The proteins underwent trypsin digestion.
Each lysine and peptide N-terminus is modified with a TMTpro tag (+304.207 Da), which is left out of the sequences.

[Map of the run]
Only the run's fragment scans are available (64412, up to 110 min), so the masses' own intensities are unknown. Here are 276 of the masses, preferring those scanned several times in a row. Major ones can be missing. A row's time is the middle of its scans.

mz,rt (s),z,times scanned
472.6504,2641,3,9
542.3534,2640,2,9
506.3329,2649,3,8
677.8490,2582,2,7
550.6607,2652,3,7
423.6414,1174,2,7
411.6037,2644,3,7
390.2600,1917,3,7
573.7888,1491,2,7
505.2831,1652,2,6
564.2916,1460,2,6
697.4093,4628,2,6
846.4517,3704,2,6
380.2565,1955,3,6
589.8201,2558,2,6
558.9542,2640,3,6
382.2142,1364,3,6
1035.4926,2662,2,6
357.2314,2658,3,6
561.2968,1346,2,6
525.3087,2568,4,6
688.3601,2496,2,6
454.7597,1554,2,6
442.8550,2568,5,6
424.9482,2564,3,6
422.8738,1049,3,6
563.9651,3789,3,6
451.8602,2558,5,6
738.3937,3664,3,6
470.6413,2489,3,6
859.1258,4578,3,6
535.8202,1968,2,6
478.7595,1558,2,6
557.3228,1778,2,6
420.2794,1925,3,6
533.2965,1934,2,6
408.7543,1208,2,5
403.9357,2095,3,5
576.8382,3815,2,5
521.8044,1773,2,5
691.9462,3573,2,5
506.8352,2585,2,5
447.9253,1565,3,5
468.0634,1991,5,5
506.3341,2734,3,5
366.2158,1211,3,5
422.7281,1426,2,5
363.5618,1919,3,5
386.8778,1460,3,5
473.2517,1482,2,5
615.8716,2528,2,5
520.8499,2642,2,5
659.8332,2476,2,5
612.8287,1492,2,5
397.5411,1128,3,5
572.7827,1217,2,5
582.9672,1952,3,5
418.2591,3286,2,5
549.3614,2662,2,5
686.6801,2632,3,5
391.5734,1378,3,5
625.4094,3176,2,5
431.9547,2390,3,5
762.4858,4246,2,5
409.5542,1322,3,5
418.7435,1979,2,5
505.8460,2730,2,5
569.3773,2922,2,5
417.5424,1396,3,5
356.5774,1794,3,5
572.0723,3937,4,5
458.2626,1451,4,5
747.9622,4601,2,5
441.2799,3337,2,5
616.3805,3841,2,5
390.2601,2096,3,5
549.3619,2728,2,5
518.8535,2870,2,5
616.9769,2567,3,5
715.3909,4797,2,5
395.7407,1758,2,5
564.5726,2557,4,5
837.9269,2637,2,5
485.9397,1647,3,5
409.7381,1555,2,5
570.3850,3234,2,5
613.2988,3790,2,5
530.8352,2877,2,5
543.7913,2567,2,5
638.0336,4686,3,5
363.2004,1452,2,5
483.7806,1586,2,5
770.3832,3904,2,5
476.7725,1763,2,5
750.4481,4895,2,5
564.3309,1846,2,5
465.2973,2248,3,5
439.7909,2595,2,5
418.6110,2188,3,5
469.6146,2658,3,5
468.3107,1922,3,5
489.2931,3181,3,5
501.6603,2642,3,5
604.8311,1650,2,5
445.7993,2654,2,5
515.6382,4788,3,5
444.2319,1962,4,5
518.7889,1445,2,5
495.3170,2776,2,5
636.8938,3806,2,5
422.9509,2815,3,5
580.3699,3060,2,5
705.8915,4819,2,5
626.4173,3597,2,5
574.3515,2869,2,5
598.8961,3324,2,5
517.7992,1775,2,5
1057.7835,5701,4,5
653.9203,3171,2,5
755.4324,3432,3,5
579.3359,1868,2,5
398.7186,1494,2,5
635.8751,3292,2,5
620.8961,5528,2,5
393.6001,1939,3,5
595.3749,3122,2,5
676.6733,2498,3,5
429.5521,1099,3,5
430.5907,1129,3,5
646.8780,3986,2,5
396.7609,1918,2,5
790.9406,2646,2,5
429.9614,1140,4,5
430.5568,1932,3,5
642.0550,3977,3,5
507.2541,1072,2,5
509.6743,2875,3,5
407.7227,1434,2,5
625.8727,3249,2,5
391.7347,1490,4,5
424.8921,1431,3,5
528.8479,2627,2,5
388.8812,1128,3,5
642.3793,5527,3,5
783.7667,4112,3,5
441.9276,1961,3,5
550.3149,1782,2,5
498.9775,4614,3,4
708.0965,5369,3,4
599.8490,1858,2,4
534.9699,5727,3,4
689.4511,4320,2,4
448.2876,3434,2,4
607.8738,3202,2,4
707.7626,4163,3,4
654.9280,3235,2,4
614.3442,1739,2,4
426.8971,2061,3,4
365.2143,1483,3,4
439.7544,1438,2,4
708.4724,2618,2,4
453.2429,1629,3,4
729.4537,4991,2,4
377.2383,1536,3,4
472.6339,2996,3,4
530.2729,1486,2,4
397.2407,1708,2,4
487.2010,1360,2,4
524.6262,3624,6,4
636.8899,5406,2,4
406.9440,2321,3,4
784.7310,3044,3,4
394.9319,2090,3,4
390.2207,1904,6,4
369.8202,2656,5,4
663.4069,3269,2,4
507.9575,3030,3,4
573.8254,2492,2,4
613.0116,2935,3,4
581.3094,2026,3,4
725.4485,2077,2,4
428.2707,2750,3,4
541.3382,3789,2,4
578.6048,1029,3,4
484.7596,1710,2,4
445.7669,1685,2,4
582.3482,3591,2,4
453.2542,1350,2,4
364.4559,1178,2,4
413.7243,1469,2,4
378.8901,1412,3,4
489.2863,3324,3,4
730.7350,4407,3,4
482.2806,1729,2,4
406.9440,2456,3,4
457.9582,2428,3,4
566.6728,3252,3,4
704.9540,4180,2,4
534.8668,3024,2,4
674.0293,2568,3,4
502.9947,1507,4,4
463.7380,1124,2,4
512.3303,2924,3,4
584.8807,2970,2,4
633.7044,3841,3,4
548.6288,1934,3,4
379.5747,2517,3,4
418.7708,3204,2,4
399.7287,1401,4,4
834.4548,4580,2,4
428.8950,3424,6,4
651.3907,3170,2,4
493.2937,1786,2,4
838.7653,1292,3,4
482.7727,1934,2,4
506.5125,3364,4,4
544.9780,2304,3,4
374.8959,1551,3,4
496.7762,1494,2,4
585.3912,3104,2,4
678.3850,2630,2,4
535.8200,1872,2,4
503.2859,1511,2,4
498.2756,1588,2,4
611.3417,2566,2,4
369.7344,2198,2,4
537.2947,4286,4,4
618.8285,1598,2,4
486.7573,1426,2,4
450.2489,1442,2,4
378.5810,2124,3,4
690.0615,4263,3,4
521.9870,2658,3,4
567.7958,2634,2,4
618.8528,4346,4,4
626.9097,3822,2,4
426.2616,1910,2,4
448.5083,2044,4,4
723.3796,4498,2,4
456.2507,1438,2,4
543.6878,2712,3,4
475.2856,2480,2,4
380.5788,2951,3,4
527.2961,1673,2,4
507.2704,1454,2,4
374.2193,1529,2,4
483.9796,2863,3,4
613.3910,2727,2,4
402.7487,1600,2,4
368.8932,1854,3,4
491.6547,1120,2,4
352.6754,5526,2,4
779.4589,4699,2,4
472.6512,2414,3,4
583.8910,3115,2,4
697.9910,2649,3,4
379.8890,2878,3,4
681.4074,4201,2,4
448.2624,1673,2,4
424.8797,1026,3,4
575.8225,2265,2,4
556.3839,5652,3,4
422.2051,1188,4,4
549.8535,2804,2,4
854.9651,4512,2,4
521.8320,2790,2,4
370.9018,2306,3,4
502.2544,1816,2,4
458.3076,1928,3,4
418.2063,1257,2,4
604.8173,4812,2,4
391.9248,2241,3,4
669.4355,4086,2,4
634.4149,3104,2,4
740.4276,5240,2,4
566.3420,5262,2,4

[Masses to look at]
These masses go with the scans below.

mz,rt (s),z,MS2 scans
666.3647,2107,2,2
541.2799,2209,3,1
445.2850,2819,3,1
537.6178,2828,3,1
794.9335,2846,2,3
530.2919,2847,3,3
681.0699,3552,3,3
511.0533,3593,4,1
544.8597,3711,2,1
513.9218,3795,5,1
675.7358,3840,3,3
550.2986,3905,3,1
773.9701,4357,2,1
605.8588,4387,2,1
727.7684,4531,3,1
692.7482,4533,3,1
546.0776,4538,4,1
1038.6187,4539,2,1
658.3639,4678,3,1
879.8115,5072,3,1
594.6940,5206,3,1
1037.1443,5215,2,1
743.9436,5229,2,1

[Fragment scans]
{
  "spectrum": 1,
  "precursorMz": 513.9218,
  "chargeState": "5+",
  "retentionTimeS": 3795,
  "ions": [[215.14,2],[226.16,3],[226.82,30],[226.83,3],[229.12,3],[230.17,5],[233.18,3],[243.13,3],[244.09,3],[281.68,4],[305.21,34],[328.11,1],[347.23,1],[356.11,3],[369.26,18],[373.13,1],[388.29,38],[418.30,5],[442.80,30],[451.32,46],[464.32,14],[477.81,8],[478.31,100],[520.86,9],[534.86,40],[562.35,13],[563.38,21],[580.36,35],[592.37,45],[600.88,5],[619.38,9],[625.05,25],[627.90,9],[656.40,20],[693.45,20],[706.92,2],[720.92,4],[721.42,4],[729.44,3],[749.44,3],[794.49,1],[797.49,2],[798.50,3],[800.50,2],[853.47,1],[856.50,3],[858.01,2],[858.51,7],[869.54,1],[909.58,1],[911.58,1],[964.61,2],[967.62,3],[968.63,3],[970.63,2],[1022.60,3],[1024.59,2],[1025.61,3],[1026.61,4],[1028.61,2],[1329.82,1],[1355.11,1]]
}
Assignment: KFAIDQEKLEK
Posterior probability: 99%
Not ruled out: none found
Ions assigned:
  451.32 y1
  226.16 y1++
  580.36 y2
  693.45 y3
  347.23 y3++
  563.38 y4++
  627.90 y5++
  749.44 y7++
  369.26 b1++
  442.80 b2++
  478.31 b3++
  534.86 b4++
  592.37 b5++
  656.40 b6++
  720.92 b7++
  625.05 b8+++
  562.35 y2-H2O
  281.68 y2-H2O++
  215.14 int LE-CO
  229.12 int ID
  243.13 int LE
  244.09 int DQ
  373.13 int DQE
  305.21 cleaved tag
  721.42 b7++ isotope

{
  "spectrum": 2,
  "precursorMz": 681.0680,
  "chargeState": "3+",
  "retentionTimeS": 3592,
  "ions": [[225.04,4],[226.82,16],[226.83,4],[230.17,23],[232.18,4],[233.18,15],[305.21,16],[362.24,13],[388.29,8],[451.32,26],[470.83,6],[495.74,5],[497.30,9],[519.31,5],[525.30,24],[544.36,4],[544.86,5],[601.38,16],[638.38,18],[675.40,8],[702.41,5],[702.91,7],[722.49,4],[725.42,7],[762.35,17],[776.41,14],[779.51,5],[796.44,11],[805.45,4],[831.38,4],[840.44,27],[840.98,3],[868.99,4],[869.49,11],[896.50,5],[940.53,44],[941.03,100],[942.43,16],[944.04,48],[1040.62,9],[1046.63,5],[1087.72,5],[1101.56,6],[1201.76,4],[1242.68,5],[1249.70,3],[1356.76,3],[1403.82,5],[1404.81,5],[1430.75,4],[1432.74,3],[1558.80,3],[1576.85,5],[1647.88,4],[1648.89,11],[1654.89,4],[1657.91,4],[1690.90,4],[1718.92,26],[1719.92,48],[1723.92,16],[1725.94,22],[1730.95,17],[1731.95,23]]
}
Assignment: GYISDNFGKK
Posterior probability: 99%
Not ruled out: none found
Ions assigned:
  451.32 y1
  470.83 y3++
  1087.72 y4
  544.36 y4++
  1201.76 y5
  601.38 y5++
  1403.82 y7
  702.41 y7++
  362.24 b1
  525.30 b2
  638.38 b3
  725.42 b4
  840.44 b5
  1101.56 b7
  497.30 a2
  675.40 precursor-NH3+++
  305.21 cleaved tag
  544.86 y4++ isotope
  702.91 y7++ isotope

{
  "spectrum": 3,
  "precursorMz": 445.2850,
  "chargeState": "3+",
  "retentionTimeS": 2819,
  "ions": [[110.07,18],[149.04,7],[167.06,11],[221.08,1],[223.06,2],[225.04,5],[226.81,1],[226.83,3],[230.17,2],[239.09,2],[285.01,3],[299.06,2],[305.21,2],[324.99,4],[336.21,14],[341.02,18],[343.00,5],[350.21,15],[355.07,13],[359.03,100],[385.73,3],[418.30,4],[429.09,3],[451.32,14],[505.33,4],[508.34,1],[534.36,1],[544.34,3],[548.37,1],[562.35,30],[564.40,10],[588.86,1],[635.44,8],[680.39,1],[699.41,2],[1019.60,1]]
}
Assignment: LSGHALK
Posterior probability: 90%
Not ruled out: LSGHAIK - 5%
Ions assigned (top candidate):
  451.32 y1
  564.40 y2
  635.44 y3
  418.30 b1
  505.33 b2
  562.35 b3
  699.41 b4
  350.21 b4++
  385.73 b5++
  544.34 b3-H2O
  534.36 a3
  110.07 imm. H
  305.21 cleaved tag

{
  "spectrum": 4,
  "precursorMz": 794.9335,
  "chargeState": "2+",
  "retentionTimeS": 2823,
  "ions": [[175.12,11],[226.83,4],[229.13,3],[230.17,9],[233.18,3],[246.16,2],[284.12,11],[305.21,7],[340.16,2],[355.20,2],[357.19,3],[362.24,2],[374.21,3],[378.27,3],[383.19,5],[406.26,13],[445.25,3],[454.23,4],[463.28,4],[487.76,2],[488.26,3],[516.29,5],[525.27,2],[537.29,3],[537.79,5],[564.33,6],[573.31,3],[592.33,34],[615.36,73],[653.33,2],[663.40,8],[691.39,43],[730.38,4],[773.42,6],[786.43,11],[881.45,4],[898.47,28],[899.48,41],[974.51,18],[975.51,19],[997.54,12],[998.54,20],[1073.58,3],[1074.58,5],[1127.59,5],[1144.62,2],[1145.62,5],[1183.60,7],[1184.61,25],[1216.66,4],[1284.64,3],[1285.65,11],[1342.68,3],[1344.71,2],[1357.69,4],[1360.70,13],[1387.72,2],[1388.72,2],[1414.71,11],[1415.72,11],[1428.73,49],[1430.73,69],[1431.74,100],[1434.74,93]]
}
Assignment: TGEVPADVAAQAR
Posterior probability: 99%
Not ruled out: none found
Ions assigned:
  175.12 y1
  246.16 y2
  374.21 y3
  445.25 y4
  516.29 y5
  615.36 y6
  730.38 y7
  898.47 y9
  997.54 y10
  1183.60 y12
  406.26 b1
  463.28 b2
  592.33 b3
  691.39 b4
  974.51 b7
  1073.58 b8
  1144.62 b9
  229.13 y2-NH3
  357.19 y3-NH3
  881.45 y9-NH3
  378.27 a1
  564.33 a3
  663.40 a4
  284.12 int PAD
  383.19 int GEVP
  454.23 int PADVA
  525.27 int PADVAA
  305.21 cleaved tag
  975.51 b7 isotope

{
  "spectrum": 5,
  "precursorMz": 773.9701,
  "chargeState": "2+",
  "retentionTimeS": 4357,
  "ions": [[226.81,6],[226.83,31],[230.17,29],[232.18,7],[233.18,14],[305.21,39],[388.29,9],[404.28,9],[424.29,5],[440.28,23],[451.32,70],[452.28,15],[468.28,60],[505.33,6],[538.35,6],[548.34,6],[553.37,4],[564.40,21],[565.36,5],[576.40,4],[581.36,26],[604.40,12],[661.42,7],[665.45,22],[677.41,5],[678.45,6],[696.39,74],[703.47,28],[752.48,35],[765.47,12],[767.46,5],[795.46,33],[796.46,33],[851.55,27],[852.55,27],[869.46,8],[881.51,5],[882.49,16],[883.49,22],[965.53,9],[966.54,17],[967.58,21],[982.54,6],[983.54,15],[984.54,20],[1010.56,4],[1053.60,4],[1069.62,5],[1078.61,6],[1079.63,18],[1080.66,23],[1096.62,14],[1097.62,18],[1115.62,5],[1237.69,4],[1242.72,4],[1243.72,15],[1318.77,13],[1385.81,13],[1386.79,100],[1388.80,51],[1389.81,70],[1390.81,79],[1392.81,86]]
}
Assignment: YLDVSTLK
Posterior probability: 99%
Not ruled out: none found
Ions assigned:
  451.32 y1
  564.40 y2
  665.45 y3
  752.48 y4
  851.55 y5
  468.28 b1
  581.36 b2
  696.39 b3
  795.46 b4
  882.49 b5
  983.54 b6
  1096.62 b7
  965.53 b6-H2O
  1078.61 b7-H2O
  440.28 a1
  553.37 a2
  767.46 a4
  305.21 cleaved tag
  796.46 b4 isotope
  852.55 y5 isotope
  1097.62 b7 isotope

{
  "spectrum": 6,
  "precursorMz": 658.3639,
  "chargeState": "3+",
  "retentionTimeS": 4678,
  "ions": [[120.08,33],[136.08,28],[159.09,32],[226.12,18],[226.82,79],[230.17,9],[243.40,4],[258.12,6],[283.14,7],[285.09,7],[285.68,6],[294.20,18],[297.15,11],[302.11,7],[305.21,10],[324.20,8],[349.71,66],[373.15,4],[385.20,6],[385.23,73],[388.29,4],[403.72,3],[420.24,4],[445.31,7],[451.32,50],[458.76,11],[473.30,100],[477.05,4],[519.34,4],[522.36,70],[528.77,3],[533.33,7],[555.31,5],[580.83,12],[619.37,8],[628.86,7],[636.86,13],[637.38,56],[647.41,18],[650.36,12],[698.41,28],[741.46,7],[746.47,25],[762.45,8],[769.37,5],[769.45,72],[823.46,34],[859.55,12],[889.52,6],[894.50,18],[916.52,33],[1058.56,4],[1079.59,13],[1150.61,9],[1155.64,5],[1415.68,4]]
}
Assignment: PAPQAFYAWDAK
Posterior probability: 99%
Not ruled out: none found
Ions assigned:
  451.32 y1
  522.36 y2
  637.38 y3
  823.46 y4
  894.50 y5
  473.30 b2
  698.41 b4
  769.45 b5
  916.52 b6
  1079.59 b7
  1150.61 b8
  619.37 y3-H2O
  403.72 y4-NH3++
  445.31 a2
  741.46 a5
  226.12 int PQ
  258.12 int AW
  297.15 int APQ
  302.11 int WD
  373.15 int AWD
  120.08 imm. F
  136.08 imm. Y
  159.09 imm. W
  305.21 cleaved tag

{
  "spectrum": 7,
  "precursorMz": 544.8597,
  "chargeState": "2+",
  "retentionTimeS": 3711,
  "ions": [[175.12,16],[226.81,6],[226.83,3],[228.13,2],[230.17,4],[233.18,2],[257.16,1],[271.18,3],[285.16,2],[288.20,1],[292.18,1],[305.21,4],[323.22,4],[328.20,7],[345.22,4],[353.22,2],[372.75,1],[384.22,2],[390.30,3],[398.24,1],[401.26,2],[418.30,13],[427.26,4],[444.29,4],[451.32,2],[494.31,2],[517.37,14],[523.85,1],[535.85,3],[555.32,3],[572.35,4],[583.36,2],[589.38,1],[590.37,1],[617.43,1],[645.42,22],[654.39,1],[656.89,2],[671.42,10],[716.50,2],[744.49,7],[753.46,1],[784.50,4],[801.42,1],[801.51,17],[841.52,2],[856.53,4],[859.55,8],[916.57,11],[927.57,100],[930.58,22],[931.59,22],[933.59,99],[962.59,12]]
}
Assignment: LVQVGIR
Posterior probability: 95%
Not ruled out: none found
Ions assigned:
  175.12 y1
  288.20 y2
  345.22 y3
  444.29 y4
  572.35 y5
  671.42 y6
  418.30 b1
  517.37 b2
  645.42 b3
  744.49 b4
  801.51 b5
  271.18 y2-NH3
  328.20 y3-NH3
  427.26 y4-NH3
  555.32 y5-NH3
  654.39 y6-NH3
  390.30 a1
  617.43 a3
  716.50 a4
  535.85 precursor-H2O++
  285.16 int QVG
  384.22 int VQVG
  398.24 int QVGI
  305.21 cleaved tag

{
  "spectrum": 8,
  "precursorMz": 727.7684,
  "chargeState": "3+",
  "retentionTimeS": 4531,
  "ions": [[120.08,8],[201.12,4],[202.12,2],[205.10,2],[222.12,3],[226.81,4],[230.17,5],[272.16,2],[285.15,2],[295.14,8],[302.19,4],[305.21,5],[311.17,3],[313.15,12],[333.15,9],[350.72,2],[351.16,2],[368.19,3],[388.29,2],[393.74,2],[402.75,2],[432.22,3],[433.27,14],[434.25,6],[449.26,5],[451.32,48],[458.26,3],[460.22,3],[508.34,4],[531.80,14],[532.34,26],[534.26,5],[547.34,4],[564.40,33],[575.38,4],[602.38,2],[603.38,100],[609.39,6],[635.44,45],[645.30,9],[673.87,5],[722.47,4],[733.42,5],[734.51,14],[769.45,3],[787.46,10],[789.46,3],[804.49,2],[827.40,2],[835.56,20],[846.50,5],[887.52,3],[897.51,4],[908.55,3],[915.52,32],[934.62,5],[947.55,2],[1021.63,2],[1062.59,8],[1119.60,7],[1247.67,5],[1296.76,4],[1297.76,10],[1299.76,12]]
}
Assignment: QVAPSQFGQVTVALK
Posterior probability: 99%
Not ruled out: none found
Ions assigned:
  451.32 y1
  564.40 y2
  635.44 y3
  734.51 y4
  835.56 y5
  934.62 y6
  433.27 b1
  532.34 b2
  603.38 b3
  787.46 b5
  915.52 b6
  1062.59 b7
  1119.60 b8
  1247.67 b9
  769.45 b5-H2O
  897.51 b6-H2O
  575.38 a3
  887.52 a6
  201.12 int VT
  205.10 int FG
  272.16 int TVA
  285.15 int GQV
  295.14 int PSQ-H2O
  313.15 int PSQ
  333.15 int QFG
  432.22 int FGQV
  460.22 int PSQF
  645.30 int PSQFGQ
  120.08 imm. F
  305.21 cleaved tag
Likely also present: ELWLTGK [z=2] - y2 508.34, b2 547.34, y3 609.39, y4 722.47, b3 733.42, b4 846.50, y5 908.55, b5 947.55, y6 1021.63

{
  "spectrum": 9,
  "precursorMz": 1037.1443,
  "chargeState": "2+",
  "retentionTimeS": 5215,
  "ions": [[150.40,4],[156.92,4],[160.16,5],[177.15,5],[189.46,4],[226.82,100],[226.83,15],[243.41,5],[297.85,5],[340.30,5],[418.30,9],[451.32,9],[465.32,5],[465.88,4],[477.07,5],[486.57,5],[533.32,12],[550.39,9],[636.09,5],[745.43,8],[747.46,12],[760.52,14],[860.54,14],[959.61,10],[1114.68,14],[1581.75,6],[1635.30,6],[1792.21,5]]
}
Assignment: IDLTIVGPEAPLVK
Posterior probability: 99%
Not ruled out: none found
Ions assigned:
  451.32 y1
  550.39 y2
  760.52 y4
  1114.68 y8
  418.30 b1
  533.32 b2
  747.46 b4
  860.54 b5
  959.61 b6

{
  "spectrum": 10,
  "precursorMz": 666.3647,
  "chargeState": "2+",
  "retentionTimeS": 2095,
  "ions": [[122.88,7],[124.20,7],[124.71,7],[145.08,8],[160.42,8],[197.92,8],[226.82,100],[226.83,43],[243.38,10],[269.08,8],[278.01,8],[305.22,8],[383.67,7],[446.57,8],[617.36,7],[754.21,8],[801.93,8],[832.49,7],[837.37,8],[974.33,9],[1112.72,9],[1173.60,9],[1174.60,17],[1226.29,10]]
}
Assignment: unknown

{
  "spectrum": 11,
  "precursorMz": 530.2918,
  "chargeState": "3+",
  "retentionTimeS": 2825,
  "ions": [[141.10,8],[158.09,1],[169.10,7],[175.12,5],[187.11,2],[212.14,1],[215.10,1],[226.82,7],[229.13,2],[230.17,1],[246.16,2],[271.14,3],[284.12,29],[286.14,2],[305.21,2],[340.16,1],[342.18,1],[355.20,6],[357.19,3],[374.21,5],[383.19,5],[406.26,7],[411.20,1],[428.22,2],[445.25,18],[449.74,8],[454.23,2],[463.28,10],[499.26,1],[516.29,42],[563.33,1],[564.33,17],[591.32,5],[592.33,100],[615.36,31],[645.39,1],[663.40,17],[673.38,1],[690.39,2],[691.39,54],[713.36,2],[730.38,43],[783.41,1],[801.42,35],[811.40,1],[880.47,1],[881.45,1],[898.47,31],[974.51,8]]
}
The same neutral mass as scan 4, at another charge and at about the same time. The peaks in common include that scan's y1, y2, y3, y4, y5, y6, y7 and y9.
Assignment: TGEVPADVAAQAR
Posterior probability: 99%
Not ruled out: none found
Ions assigned:
  175.12 y1
  246.16 y2
  374.21 y3
  445.25 y4
  516.29 y5
  615.36 y6
  730.38 y7
  801.42 y8
  898.47 y9
  449.74 y9++
  406.26 b1
  463.28 b2
  592.33 b3
  691.39 b4
  974.51 b7
  158.09 y1-NH3
  229.13 y2-NH3
  357.19 y3-NH3
  428.22 y4-NH3
  499.26 y5-NH3
  713.36 y7-NH3
  783.41 y8-H2O
  880.47 y9-H2O
  881.45 y9-NH3
  673.38 b4-H2O
  564.33 a3
  663.40 a4
  141.10 int PA-CO
  169.10 int PA
  187.11 int DV-CO
  215.10 int DV
  271.14 int AAQ
  284.12 int PAD
  286.14 int GEV
  342.18 int AAQA
  383.19 int GEVP
  454.23 int PADVA
  305.21 cleaved tag

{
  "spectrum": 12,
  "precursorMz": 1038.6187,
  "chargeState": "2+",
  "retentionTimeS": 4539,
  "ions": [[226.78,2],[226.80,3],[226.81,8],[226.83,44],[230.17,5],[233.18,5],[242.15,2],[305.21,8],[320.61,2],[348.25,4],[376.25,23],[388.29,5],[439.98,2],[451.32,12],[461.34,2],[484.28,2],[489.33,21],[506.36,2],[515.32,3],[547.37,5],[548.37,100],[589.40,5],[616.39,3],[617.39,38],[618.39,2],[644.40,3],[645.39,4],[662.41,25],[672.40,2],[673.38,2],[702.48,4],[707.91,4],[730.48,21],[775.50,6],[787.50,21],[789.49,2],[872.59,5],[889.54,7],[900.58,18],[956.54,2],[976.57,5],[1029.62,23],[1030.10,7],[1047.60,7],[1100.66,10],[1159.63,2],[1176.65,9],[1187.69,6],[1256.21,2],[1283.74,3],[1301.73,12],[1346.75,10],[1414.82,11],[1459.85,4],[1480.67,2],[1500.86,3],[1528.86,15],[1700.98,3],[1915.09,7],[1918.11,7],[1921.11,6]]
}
Assignment: ALQLGIEASNINPK
Posterior probability: 99%
Not ruled out: none found
Ions assigned:
  451.32 y1
  548.37 y2
  662.41 y3
  775.50 y4
  889.54 y5
  976.57 y6
  1047.60 y7
  1176.65 y8
  1346.75 y10
  1459.85 y11
  1700.98 y13
  376.25 b1
  489.33 b2
  617.39 b3
  730.48 b4
  787.50 b5
  900.58 b6
  1029.62 b7
  1100.66 b8
  1187.69 b9
  1301.73 b10
  1414.82 b11
  1528.86 b12
  644.40 y3-H2O
  645.39 y3-NH3
  1159.63 y8-NH3
  1283.74 b10-H2O
  348.25 a1
  461.34 a2
  589.40 a3
  702.48 a4
  872.59 a6
  1500.86 a12
  1030.10 precursor-NH3++
  242.15 int LQ
  305.21 cleaved tag

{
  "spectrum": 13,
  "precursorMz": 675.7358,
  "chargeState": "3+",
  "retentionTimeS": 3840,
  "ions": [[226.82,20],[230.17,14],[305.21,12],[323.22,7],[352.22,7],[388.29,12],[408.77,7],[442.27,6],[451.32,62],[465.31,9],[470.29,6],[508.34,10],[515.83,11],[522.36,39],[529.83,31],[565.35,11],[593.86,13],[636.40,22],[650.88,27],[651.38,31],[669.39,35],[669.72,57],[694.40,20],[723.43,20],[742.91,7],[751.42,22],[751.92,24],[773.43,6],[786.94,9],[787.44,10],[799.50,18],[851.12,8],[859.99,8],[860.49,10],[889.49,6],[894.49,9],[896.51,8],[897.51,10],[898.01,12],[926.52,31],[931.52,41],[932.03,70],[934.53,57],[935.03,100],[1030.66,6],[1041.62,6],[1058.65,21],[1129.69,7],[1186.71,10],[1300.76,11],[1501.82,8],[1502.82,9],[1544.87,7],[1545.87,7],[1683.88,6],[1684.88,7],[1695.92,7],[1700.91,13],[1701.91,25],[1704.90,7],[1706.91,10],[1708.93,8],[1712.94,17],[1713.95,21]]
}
Assignment: LRELIEAGNSNAK picked at isotope +2
Posterior probability: 99%
Not ruled out: none found
Ions assigned:
  451.32 y1
  522.36 y2
  636.40 y3
  723.43 y4
  894.49 y6
  352.22 b3++
  408.77 b4++
  465.31 b5++
  1058.65 b6
  529.83 b6++
  1129.69 b7
  565.35 b7++
  1186.71 b8
  593.86 b8++
  1300.76 b9
  650.88 b9++
  694.40 b10++
  1501.82 b11
  751.42 b11++
  786.94 b12++
  799.50 b4-NH3
  1041.62 b6-NH3
  742.91 b11-NH3++
  1030.66 a6
  669.39 precursor-NH3+++
  305.21 cleaved tag
  651.38 b9++ isotope
  669.72 precursor-NH3+++ isotope
  751.92 b11++ isotope
  787.44 b12++ isotope
  1502.82 b11 isotope

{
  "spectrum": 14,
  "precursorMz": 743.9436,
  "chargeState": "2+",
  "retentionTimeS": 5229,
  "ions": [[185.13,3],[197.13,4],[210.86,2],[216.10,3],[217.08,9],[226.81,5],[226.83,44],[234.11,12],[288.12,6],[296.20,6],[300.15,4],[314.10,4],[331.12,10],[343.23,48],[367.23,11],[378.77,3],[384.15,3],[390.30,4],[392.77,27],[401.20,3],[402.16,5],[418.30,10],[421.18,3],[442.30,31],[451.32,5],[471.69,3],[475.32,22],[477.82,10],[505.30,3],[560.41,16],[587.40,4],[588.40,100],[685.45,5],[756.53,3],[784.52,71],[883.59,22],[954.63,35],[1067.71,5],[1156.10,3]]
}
Assignment: LGIPVVAIADTN
Posterior probability: 99%
Not ruled out: none found
Ions assigned:
  234.11 y2
  418.30 b1
  475.32 b2
  588.40 b3
  685.45 b4
  784.52 b5
  883.59 b6
  954.63 b7
  1067.71 b8
  216.10 y2-H2O
  217.08 y2-NH3
  331.12 y3-H2O
  402.16 y4-H2O
  390.30 a1
  560.41 a3
  756.53 a5
  185.13 int AI
  197.13 int PV
  288.12 int ADT
  296.20 int PVV
  300.15 int IAD
  367.23 int GIPV
  401.20 int IADT

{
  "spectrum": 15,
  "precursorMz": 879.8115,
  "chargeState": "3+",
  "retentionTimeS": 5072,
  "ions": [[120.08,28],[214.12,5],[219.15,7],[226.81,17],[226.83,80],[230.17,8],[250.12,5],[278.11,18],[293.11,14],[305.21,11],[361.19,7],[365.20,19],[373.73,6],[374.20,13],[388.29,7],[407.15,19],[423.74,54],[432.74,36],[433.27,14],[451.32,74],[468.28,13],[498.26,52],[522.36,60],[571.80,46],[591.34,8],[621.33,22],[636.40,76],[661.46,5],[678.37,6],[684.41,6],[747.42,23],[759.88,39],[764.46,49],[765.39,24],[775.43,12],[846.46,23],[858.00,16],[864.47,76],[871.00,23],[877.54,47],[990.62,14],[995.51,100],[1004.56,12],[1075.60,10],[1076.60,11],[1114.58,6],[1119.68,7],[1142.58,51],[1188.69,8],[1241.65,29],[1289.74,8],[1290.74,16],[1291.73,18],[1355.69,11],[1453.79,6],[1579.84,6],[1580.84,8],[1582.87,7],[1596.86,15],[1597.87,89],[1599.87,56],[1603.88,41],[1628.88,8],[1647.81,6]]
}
Assignment: QGTSSVMFVNYEILQNAK
Posterior probability: 99%
Not ruled out: none found
Ions assigned:
  451.32 y1
  522.36 y2
  636.40 y3
  764.46 y4
  877.54 y5
  990.62 y6
  1119.68 y7
  433.27 b1
  591.34 b3
  678.37 b4
  864.47 b6
  995.51 b7
  1142.58 b8
  1241.65 b9
  1355.69 b10
  1647.81 b12
  747.42 y4-NH3
  846.46 b6-H2O
  1114.58 a8
  214.12 int VN
  250.12 int NY-CO
  278.11 int NY
  293.11 int YE
  361.19 int FVN
  407.15 int NYE
  120.08 imm. F
  305.21 cleaved tag

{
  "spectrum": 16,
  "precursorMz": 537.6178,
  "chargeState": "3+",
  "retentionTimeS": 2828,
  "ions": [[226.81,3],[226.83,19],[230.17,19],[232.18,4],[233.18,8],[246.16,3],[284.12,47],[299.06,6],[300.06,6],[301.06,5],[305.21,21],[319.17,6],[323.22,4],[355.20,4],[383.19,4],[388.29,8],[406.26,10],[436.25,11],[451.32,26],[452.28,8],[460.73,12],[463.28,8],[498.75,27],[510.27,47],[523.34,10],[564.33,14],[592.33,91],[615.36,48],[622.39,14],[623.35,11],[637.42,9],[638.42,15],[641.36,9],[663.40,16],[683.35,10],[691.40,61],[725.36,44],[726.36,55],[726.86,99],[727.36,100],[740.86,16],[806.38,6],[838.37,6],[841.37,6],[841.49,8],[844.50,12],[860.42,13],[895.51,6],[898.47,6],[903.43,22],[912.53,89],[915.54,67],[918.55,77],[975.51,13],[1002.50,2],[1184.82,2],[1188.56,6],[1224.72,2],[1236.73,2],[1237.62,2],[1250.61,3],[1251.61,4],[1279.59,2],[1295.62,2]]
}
Against scan 11, this peptide measures about 21.98 Da heavier. The peaks in common include that scan's b1, b2, b3, b4, y2 and y6. Moved by the same mass, divided by the ion's charge: scan 11's y9++ to 460.73.
Assignment: TGEVPADVAAQAR and a sodium ion in place of a proton (+21.982 Da), position not fixed by the fragments
Posterior probability: 90%
Not ruled out: none found
Ions assigned:
  246.16 y2
  615.36 y6
  460.73 y9++
  510.27 y10++
  406.26 b1
  463.28 b2
  592.33 b3
  691.40 b4
  1237.62 b10
  806.38 y8-NH3
  903.43 y9-NH3
  1002.50 y10-NH3
  1188.56 y12-NH3
  564.33 a3
  663.40 a4
  383.19 int GEVP
  305.21 cleaved tag

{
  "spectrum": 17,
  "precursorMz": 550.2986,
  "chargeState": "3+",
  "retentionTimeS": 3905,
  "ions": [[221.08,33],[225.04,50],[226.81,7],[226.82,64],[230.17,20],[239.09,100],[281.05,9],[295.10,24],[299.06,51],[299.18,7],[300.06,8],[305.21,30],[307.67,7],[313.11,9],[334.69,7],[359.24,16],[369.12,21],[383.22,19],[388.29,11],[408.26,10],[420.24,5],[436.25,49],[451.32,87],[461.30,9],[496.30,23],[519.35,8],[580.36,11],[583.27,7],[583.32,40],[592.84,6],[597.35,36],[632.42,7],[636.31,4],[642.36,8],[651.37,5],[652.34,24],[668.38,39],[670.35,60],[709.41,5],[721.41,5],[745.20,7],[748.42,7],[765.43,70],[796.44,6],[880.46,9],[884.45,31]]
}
Assignment: MFSVDPATHLAR
Posterior probability: 99%
Not ruled out: none found
Ions assigned:
  359.24 y3
  496.30 y4
  597.35 y5
  299.18 y5++
  668.38 y6
  334.69 y6++
  765.43 y7
  383.22 y7++
  880.46 y8
  436.25 b1
  583.32 b2
  670.35 b3
  884.45 b5
  652.34 b3-H2O
  408.26 a1
  642.36 a3
  305.21 cleaved tag

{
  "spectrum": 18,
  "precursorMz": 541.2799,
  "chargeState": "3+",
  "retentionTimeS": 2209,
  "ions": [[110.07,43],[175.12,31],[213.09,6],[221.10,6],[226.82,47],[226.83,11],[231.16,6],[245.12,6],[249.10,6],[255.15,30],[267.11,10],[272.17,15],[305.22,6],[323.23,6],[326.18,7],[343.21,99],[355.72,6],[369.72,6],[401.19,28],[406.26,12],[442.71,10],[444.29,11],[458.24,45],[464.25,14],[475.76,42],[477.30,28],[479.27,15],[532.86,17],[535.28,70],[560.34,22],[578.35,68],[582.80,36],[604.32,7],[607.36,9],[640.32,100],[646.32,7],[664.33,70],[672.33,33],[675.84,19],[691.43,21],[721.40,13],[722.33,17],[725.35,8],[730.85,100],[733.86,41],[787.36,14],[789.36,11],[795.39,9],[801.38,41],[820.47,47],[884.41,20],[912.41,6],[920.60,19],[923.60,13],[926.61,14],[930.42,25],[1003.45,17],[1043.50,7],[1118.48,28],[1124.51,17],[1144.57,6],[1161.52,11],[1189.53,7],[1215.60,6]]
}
Assignment: RYNPDVDDAPR
Posterior probability: 99%
Not ruled out: none found
Ions assigned:
  175.12 y1
  272.17 y2
  343.21 y3
  458.24 y4
  672.33 y6
  787.36 y7
  884.41 y8
  442.71 y8++
  1161.52 y10
  231.16 b1++
  369.72 b3++
  475.76 b5++
  582.80 b7++
  640.32 b8++
  675.84 b9++
  255.15 y2-NH3
  326.18 y3-NH3
  607.36 b2-NH3
  721.40 b3-NH3
  535.28 precursor-H2O+++
  213.09 int PD
  305.22 cleaved tag

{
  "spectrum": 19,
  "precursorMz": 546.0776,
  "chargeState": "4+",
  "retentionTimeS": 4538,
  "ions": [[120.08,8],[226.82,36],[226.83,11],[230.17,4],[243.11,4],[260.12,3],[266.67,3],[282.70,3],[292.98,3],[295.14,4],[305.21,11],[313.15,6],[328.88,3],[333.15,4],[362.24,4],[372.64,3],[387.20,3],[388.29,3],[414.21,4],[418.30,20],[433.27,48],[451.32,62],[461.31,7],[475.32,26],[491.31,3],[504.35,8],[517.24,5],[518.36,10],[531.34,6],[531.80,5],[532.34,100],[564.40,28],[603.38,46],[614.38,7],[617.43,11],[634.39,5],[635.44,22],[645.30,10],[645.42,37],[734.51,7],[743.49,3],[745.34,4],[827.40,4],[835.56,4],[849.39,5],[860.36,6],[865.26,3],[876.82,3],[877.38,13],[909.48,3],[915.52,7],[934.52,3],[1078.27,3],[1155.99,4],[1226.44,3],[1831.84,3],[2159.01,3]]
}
Same neutral mass as scan 8, at another charge and at about the same time. Recurring here: scan 8's b2, b3, b6, y1, y2, y3, y4 and y5.
Assignment: QVAPSQFGQVTVALK
Posterior probability: 99%
Not ruled out: none found
Ions assigned:
  451.32 y1
  564.40 y2
  282.70 y2++
  635.44 y3
  734.51 y4
  835.56 y5
  433.27 b1
  532.34 b2
  603.38 b3
  915.52 b6
  617.43 y3-H2O
  504.35 a2
  295.14 int PSQ-H2O
  313.15 int PSQ
  333.15 int QFG
  517.24 int PSQFG
  645.30 int PSQFGQ
  120.08 imm. F
  305.21 cleaved tag

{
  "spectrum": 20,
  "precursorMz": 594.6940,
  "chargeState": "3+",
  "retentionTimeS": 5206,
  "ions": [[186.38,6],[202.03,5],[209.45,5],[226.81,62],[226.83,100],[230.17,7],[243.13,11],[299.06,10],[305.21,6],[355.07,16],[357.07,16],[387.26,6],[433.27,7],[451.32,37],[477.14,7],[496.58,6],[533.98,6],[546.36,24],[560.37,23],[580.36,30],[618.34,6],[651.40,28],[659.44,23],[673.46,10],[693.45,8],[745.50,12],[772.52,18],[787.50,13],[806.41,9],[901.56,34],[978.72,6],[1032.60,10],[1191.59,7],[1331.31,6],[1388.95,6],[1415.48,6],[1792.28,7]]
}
Assignment: QIILEMVAEK
Posterior probability: 99%
Not ruled out: none found
Ions assigned:
  451.32 y1
  580.36 y2
  651.40 y3
  433.27 b1
  546.36 b2
  659.44 b3
  772.52 b4
  901.56 b5
  1032.60 b6
  305.21 cleaved tag
Likely also present: ALAINLVDPAAAGTVIEK [z=4] - b3 560.37, b4 673.46, y3 693.45, b5 787.50

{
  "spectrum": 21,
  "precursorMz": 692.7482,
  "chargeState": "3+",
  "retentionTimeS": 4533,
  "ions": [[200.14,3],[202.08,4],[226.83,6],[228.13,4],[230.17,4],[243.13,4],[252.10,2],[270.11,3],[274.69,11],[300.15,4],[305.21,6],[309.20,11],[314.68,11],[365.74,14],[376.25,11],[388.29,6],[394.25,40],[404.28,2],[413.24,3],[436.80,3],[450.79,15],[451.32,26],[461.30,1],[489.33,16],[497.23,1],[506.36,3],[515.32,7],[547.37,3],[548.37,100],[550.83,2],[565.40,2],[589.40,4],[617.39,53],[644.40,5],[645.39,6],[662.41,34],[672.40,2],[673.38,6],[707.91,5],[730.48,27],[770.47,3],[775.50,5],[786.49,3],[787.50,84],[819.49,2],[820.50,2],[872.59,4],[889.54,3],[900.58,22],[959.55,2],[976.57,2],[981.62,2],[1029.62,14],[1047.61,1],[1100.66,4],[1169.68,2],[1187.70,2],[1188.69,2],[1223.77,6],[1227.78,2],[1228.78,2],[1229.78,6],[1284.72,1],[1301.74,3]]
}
Same neutral mass as scan 12, in a different charge state and at about the same time. Shared peaks include scan 12's b10, y1, y2, y3, y4, y5, y6 and y7.
Assignment: ALQLGIEASNINPK
Posterior probability: 99%
Not ruled out: none found
Ions assigned:
  451.32 y1
  548.37 y2
  274.69 y2++
  662.41 y3
  775.50 y4
  889.54 y5
  976.57 y6
  1047.61 y7
  376.25 b1
  489.33 b2
  617.39 b3
  730.48 b4
  787.50 b5
  900.58 b6
  1029.62 b7
  1100.66 b8
  1187.70 b9
  1301.74 b10
  644.40 y3-H2O
  645.39 y3-NH3
  959.55 y6-NH3
  770.47 b5-NH3
  1169.68 b9-H2O
  589.40 a3
  200.14 int NI-CO
  202.08 int SN
  228.13 int NI
  243.13 int IE
  300.15 int GIE
  413.24 int LGIE
  305.21 cleaved tag
  1188.69 b9 isotope

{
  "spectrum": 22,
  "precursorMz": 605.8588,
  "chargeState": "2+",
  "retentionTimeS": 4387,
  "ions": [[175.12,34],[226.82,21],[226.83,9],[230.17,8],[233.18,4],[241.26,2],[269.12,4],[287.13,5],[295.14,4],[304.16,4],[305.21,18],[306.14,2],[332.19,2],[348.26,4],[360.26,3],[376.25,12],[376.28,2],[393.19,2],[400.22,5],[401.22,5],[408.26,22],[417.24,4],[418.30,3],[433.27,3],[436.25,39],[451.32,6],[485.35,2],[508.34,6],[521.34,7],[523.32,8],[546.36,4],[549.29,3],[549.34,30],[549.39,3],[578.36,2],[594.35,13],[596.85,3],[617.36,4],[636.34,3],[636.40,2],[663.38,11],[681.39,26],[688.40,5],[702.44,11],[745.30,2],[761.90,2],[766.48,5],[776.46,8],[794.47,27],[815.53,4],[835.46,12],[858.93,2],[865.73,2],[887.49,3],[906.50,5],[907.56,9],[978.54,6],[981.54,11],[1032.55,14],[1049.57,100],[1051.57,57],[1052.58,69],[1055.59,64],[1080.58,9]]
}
Assignment: AFASLIER
Posterior probability: 99%
Not ruled out: none found
Ions assigned:
  175.12 y1
  304.16 y2
  417.24 y3
  617.36 y5
  688.40 y6
  835.46 y7
  376.25 b1
  523.32 b2
  594.35 b3
  681.39 b4
  794.47 b5
  907.56 b6
  287.13 y2-NH3
  400.22 y3-NH3
  663.38 b4-H2O
  776.46 b5-H2O
  348.26 a1
  766.48 a5
  596.85 precursor-H2O++
  306.14 int FAS
  305.21 cleaved tag

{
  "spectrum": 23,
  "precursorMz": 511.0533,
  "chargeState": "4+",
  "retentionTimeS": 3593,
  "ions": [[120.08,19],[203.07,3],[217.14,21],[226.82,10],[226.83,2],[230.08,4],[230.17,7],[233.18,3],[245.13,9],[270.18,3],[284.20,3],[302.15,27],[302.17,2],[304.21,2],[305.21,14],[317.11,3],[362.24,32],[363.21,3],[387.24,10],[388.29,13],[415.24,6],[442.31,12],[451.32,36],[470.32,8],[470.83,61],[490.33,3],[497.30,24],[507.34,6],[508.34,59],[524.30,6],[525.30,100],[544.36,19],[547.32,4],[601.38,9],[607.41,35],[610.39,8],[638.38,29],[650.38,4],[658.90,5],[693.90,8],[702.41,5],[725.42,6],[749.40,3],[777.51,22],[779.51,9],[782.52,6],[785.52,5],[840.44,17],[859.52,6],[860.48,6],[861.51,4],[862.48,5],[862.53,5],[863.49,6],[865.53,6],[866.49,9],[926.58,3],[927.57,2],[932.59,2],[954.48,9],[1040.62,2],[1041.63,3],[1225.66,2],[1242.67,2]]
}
Same neutral mass as scan 2, in a different charge state and at about the same time. The peaks in common include that scan's b3, b4, b5, y1, y3++, y4++, y5++ and y7++.
Assignment: GYISDNFGKK
Posterior probability: 99%
Not ruled out: none found
Ions assigned:
  451.32 y1
  442.31 y2++
  470.83 y3++
  544.36 y4++
  601.38 y5++
  658.90 y6++
  702.41 y7++
  362.24 b1
  525.30 b2
  638.38 b3
  725.42 b4
  840.44 b5
  954.48 b6
  650.38 y6-NH3++
  693.90 y7-NH3++
  497.30 a2
  610.39 a3
  203.07 int SD
  230.08 int DN
  317.11 int SDN
  490.33 int GK
  120.08 imm. F
  305.21 cleaved tag

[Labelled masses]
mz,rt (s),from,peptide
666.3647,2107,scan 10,unknown
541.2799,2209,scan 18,RYNPDVDDAPR
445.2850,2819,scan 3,LSGHALK
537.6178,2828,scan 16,TGEVPADVAAQAR with a sodium ion in place of a proton (+21.982 Da) (unlocalised)
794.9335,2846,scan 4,TGEVPADVAAQAR
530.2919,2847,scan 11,TGEVPADVAAQAR
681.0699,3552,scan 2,GYISDNFGKK
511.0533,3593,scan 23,GYISDNFGKK
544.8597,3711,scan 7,LVQVGIR
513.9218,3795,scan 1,KFAIDQEKLEK
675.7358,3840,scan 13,LRELIEAGNSNAK picked at isotope +2
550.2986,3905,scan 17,MFSVDPATHLAR
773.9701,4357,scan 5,YLDVSTLK
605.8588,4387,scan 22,AFASLIER
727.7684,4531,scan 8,QVAPSQFGQVTVALK
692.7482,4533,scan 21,ALQLGIEASNINPK
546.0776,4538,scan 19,QVAPSQFGQVTVALK
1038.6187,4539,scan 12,ALQLGIEASNINPK
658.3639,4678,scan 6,PAPQAFYAWDAK
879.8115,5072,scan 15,QGTSSVMFVNYEILQNAK
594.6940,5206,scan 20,QIILEMVAEK
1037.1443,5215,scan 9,IDLTIVGPEAPLVK
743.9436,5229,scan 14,LGIPVVAIADTN